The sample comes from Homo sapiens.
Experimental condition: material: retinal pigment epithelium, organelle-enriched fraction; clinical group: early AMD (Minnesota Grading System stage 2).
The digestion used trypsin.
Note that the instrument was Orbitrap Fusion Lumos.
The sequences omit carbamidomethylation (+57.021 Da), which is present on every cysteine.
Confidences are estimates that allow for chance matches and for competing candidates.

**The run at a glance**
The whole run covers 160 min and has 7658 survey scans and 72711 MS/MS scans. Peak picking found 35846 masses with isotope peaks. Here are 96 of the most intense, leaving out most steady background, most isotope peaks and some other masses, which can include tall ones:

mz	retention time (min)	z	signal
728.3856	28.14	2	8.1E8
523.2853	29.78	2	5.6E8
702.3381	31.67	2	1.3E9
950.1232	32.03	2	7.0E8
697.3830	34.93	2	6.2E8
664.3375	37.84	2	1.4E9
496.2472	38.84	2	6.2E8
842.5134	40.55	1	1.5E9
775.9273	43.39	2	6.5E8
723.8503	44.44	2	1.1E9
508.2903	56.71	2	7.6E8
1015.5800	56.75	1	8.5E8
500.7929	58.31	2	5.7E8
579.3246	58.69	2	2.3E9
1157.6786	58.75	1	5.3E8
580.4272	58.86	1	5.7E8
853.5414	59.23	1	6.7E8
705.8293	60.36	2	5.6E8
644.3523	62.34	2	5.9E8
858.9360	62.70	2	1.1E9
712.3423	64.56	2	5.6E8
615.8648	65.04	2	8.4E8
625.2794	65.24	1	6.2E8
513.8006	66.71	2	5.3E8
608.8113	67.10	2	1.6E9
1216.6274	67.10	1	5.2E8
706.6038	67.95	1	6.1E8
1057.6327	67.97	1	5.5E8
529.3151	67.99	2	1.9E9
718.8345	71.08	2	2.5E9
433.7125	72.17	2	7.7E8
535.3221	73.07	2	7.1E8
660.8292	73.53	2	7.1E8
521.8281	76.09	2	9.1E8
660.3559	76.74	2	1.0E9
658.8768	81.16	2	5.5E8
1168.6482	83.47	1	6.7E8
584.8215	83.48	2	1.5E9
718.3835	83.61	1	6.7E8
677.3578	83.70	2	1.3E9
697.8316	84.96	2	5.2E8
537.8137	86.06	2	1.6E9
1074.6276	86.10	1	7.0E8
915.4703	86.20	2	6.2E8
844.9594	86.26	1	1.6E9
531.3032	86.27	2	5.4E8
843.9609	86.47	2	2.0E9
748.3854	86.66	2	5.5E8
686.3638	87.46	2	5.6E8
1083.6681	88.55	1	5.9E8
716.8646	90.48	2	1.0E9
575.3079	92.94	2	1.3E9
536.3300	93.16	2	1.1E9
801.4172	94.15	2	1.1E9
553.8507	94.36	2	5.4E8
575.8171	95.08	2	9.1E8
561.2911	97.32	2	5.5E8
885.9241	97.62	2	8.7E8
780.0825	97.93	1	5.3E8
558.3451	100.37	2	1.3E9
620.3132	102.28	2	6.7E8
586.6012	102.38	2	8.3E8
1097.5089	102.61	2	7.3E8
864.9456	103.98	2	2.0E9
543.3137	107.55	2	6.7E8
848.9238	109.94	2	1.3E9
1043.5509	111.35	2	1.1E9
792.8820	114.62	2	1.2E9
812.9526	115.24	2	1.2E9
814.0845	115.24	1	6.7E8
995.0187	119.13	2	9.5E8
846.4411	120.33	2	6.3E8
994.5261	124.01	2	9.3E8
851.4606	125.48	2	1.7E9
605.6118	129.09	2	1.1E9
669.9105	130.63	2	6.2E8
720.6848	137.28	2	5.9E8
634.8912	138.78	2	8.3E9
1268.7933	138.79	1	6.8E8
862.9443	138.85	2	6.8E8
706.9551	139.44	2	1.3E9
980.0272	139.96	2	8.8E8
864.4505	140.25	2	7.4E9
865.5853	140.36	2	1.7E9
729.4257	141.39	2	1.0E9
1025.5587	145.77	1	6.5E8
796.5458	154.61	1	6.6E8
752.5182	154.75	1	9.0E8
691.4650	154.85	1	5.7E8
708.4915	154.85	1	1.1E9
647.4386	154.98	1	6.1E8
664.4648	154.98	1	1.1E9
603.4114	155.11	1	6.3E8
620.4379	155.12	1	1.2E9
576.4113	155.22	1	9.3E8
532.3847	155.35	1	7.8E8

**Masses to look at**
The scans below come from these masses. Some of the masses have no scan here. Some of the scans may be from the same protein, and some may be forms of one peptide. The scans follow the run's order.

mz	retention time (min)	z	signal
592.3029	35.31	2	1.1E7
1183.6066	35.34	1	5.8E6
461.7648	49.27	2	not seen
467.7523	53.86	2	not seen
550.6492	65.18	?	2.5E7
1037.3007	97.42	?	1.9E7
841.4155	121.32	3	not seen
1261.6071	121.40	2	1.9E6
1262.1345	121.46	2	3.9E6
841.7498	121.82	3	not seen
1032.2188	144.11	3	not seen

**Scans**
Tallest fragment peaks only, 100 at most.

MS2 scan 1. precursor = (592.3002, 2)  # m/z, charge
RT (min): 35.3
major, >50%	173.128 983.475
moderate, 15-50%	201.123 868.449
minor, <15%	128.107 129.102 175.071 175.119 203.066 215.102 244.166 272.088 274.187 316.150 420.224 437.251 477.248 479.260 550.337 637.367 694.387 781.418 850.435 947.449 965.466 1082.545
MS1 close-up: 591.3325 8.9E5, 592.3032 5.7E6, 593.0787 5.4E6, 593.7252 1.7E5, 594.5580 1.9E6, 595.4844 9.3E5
Matched peaks: 175.119: y1 +R | 274.187: y2 +V | 437.251: y3 +Y | 550.337: y4 +L | 637.367: y5 +S | 694.387: y6 +G | 781.418: y7 +S | 868.449: y8 +S | 983.475: y9 +D | 1082.545: y10 +V | 201.123: b2 +TV | 316.150: b3 +D | 420.224: y3-NH3 | 850.435: y8-H2O | 965.466: y9-H2O | 173.128: a2 | 175.071: internal SS | 203.066: internal DS | 215.102: internal VD
Match: TVDSSGSLYVR
ID confidence: 99%
Runners-up: none
Protein: Retinol dehydrogenase 8 (RDH8, Q9NYR8)

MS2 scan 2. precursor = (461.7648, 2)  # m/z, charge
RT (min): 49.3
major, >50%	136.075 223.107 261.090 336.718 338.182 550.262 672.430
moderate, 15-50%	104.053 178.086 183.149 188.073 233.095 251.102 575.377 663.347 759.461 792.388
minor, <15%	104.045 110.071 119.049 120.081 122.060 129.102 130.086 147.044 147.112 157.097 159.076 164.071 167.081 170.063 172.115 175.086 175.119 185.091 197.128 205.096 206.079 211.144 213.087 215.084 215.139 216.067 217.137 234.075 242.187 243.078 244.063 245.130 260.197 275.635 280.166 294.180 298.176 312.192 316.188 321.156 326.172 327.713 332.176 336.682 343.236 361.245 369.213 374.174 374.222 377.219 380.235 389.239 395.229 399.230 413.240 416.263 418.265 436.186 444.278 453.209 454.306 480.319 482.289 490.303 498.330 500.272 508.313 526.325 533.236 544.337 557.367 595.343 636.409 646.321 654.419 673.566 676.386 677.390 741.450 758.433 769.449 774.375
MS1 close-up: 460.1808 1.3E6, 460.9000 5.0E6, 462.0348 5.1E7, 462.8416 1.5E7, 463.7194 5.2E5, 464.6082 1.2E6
Matched peaks: 147.112: y1 +K | 260.197: y2 +L | 361.245: y3 +T | 575.377: y5 +LT | 672.430: y6 +P | 336.718: y6++ | 759.461: y7 +S | 380.235: y7++ | 251.102: b2 +YS | 129.102: y1-H2O | 130.086: y1-NH3 | 242.187: y2-H2O | 343.236: y3-H2O | 444.278: y4-H2O | 557.367: y5-H2O | 654.419: y6-H2O | 327.713: y6-H2O++ | 741.450: y7-H2O | 233.095: b2-H2O | 223.107: a2 | 157.097: internal SP-CO | 167.081: internal SP-H2O | 183.149: internal PL-CO | 185.091: internal SP | 197.128: internal LT-H2O | 211.144: internal PL | 215.139: internal LT | 280.166: internal SPL-H2O | 294.180: internal PLT-H2O | 298.176: internal SPL | 312.192: internal PLT | 316.188: internal LTT | 413.240: internal PLTT | 526.325: internal PLTTL | 136.075: immonium Y
Match: YSPLTTLK
ID confidence: 99%
Runners-up: none
Protein: Retinol dehydrogenase 8 (RDH8, Q9NYR8)
Probable co-eluting peptide: MELPDYR/2 at m/z 462.22, with 175.119: y1 | 261.090: b2 | 338.182: y2 | 374.174: b3 | 453.209: y3 | 550.262: y4 | 663.347: y5 | 792.388: y6

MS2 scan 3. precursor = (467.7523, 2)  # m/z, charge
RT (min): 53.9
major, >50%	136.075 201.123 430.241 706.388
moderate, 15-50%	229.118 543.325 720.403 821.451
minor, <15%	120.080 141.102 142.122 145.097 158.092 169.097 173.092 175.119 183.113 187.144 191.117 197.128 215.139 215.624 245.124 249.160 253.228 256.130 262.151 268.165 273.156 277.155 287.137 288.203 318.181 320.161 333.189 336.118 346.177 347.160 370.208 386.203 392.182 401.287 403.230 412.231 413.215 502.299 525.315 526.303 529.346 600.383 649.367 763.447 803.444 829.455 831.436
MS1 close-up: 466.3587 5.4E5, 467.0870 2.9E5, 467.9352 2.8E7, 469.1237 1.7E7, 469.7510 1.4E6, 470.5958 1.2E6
Matched peaks: 175.119: y1 +R | 262.151: y2 +S | 333.189: y3 +A | 430.241: y4 +P | 215.624: y4++ | 543.325: y5 +L | 706.388: y6 +Y | 229.118: b2 +DL | 392.182: b3 +Y | 158.092: y1-NH3 | 245.124: y2-NH3 | 412.231: y4-H2O | 413.215: y4-NH3 | 525.315: y5-H2O | 526.303: y5-NH3 | 201.123: a2 | 141.102: internal PA-CO | 169.097: internal PA | 249.160: internal LY-CO | 256.130: internal PAS | 277.155: internal LY | 136.075: immonium Y
Match: DLYLPASR
ID confidence: 99%
Runners-up: none
Protein: Retinol dehydrogenase 8 (RDH8, Q9NYR8)
Probable co-eluting peptide: ITAFVVER/2 at m/z 467.77, with 215.139: b2 | 403.230: y3 | 502.299: y4 | 649.367: y5 | 720.403: y6 | 821.451: y7

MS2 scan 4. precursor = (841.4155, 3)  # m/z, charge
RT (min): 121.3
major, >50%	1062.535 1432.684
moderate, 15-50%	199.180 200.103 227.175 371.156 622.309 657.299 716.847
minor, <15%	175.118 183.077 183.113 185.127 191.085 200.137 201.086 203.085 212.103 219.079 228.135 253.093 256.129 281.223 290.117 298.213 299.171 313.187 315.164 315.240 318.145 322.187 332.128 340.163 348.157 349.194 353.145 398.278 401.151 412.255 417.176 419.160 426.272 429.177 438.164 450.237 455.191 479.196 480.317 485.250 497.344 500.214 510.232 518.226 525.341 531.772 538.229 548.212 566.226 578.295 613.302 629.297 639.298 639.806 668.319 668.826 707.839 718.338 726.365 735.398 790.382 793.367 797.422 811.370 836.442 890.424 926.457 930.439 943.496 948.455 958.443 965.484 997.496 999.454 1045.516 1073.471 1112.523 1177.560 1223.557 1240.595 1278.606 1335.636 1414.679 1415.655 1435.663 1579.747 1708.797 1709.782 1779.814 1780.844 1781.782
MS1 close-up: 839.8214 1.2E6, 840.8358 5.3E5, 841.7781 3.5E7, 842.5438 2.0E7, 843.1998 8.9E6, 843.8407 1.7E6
Matched peaks: 175.118: y1 +R | 322.187: y2 +F | 485.250: y3 +Y | 622.309: y4 +H | 735.398: y5 +L | 836.442: y6 +T | 965.484: y7 +E | 1062.535: y8 +P | 531.772: y8++ | 1177.560: y9 +D | 1278.606: y10 +T | 639.806: y10++ | 1335.636: y11 +G | 668.319: y11++ | 1432.684: y12 +P | 716.847: y12++ | 1579.747: y13 +F | 790.382: y13++ | 1708.797: y14 +E | 1779.814: y15 +A | 890.424: y15++ | 999.454: y17++ +SM | 227.175: b2 +LL | 298.213: b3 +A | 426.272: b4 +Q | 525.341: b5 +V | 943.496: b9 | 948.455: y7-NH3 | 1045.516: y8-NH3 | 1414.679: y12-H2O | 1415.655: y12-NH3 | 707.839: y12-H2O++ | 797.422: b8-NH3 | 926.457: b9-NH3 | 199.180: a2 | 398.278: a4 | 497.344: a5 | 183.077: internal AE-H2O | 185.127: internal LA | 191.085: internal SM-CO | 200.103: internal AQ | 200.137: internal QV-CO | 201.086: internal AE | 203.085: internal MA | 219.079: internal SM | 228.135: internal QV | 256.129: internal PGT | 290.117: internal SMA | 299.171: internal AQV | 313.187: internal LAQ | 315.164: internal QVS | 332.128: internal MAE | 348.157: internal AEF | 371.156: internal PGTD | 412.255: internal LAQV | 419.160: internal SMAE | 479.196: internal MAEF | 578.295: internal PETLH | 668.826: y11++ M+1
Match: LLAQVSMAEFPGTDPETLHYFR
ID confidence: 99%
Runners-up: none
Protein: Retinol dehydrogenase 8 (RDH8, Q9NYR8)
Probable co-eluting peptide: GSIHDFPGFDPNQDAEALYTAMK/3 at m/z 842.05, with 450.237: y4 | 510.232: b5 | 613.302: y5 | 657.299: b6 | 811.370: b8 | 958.443: b9 | 997.496: y9 | 1073.471: b10 | 1112.523: y10 | 1240.595: y11

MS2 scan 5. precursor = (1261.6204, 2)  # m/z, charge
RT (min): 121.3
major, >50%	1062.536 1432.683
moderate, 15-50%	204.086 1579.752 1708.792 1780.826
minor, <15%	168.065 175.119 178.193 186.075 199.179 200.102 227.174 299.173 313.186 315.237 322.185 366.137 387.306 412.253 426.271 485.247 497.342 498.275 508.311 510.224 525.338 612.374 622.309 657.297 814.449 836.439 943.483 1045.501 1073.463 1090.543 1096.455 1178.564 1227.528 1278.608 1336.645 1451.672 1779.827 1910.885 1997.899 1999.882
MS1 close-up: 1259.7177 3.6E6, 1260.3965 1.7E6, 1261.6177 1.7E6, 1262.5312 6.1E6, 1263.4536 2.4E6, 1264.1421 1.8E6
Same neutral mass as scan 4, in a different charge state and at about the same time. The peaks in common include that scan's y4, y6, y8, y10, y12, y13, y14 and y15.
Matched peaks: 175.119: y1 +R | 322.185: y2 +F | 485.247: y3 +Y | 622.309: y4 +H | 836.439: y6 +TL | 1062.536: y8 +PE | 1278.608: y10 +TD | 1432.683: y12 +PG | 1579.752: y13 +F | 1708.792: y14 +E | 1779.827: y15 +A | 1910.885: y16 +M | 1997.899: y17 +S | 227.174: b2 +LL | 426.271: b4 +AQ | 525.338: b5 +V | 612.374: b6 +S | 814.449: b8 +MA | 943.483: b9 +E | 1090.543: b10 +F | 1045.501: y8-NH3 | 508.311: b5-NH3 | 199.179: a2 | 497.342: a5 | 200.102: internal AQ | 299.173: internal AQV | 313.186: internal LAQ | 412.253: internal LAQV | 1780.826: y15 M+1
Match: LLAQVSMAEFPGTDPETLHYFR
ID confidence: 99%
Runners-up: none
Protein: Retinol dehydrogenase 8 (RDH8, Q9NYR8)

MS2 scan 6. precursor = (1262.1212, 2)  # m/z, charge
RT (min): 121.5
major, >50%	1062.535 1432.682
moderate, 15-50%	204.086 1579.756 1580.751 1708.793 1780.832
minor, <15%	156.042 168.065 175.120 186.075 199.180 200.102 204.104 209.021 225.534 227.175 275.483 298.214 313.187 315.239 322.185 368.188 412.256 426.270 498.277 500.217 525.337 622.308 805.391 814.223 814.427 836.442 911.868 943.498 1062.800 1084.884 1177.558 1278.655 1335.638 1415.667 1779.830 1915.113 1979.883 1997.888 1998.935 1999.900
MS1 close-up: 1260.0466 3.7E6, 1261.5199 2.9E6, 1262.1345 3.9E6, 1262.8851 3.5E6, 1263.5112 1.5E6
Matched peaks: 175.120: y1 +R | 322.185: y2 +F | 622.308: y4 +HY | 836.442: y6 +TL | 1062.535: y8 +PE | 1177.558: y9 +D | 1335.638: y11 +GT | 1432.682: y12 +P | 1579.756: y13 +F | 1708.793: y14 +E | 1779.830: y15 +A | 1997.888: y17 +SM | 227.175: b2 +LL | 298.214: b3 +A | 426.270: b4 +Q | 525.337: b5 +V | 943.498: b9 | 1415.667: y12-NH3 | 1979.883: y17-H2O | 199.180: a2 | 200.102: internal AQ | 313.187: internal LAQ | 412.256: internal LAQV | 1580.751: y13 M+1 | 1780.832: y15 M+1
Match: LLAQVSMAEFPGTDPETLHYFR selected as M+1
ID confidence: 99%
Runners-up: none
Protein: Retinol dehydrogenase 8 (RDH8, Q9NYR8)

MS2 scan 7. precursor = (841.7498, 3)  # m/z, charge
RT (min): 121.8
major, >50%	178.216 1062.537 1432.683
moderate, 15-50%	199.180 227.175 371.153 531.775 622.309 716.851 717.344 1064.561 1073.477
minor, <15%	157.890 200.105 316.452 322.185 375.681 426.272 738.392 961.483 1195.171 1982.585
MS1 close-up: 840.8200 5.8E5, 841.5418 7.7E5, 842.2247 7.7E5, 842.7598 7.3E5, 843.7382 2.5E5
Matched peaks: 322.185: y2 +FR | 622.309: y4 +HY | 1062.537: y8 | 531.775: y8++ | 1432.683: y12 | 716.851: y12++ | 227.175: b2 +LL | 426.272: b4 +AQ | 199.180: a2 | 371.153: internal PGTD
Match: LLAQVSMAEFPGTDPETLHYFR selected as M+1
ID confidence: 90%
Runners-up: none
Protein: Retinol dehydrogenase 8 (RDH8, Q9NYR8)

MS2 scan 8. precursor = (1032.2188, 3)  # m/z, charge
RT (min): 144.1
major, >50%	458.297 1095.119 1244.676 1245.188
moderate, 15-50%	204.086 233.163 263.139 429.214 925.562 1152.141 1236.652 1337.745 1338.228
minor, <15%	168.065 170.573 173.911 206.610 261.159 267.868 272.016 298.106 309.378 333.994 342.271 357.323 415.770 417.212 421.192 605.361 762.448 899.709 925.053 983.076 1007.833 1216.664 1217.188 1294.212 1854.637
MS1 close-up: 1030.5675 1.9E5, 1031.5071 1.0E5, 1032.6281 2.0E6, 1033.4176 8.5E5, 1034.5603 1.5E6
Matched peaks: 925.053: y17++ | 1095.119: y20++ +PQD | 1152.141: y21++ +N | 1244.676: y23++ +GQ | 1294.212: y24++ +V | 1337.745: y25++ +S | 261.159: b2 +LF | 421.192: b3 +C | 233.163: a2 | 925.562: y17++ M+1 | 1245.188: y23++ M+1
Match: LFCSVGQNPQDVVQAIVNVISSTRPPLR
ID confidence: 90%
Runners-up: none
Protein: Retinol dehydrogenase 8 (RDH8, Q9NYR8)

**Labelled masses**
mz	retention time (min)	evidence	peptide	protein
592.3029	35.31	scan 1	TVDSSGSLYVR	RDH8
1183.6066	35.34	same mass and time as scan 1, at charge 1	TVDSSGSLYVR	RDH8
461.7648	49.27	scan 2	YSPLTTLK	RDH8
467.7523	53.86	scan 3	DLYLPASR	RDH8
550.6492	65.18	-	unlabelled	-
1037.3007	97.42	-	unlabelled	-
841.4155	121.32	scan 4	LLAQVSMAEFPGTDPETLHYFR	RDH8
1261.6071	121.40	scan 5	LLAQVSMAEFPGTDPETLHYFR	RDH8
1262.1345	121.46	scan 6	LLAQVSMAEFPGTDPETLHYFR selected as M+1	RDH8
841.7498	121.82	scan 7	LLAQVSMAEFPGTDPETLHYFR selected as M+1	RDH8
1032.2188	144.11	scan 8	LFCSVGQNPQDVVQAIVNVISSTRPPLR	RDH8

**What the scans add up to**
- Scans 1, 2, 3, 4, 5, 6, 7 and 8: 5 peptides of Retinol dehydrogenase 8 (RDH8, Q9NYR8). These scans cover residues 196-225, 227-254 and 261-279 of its 311 residues.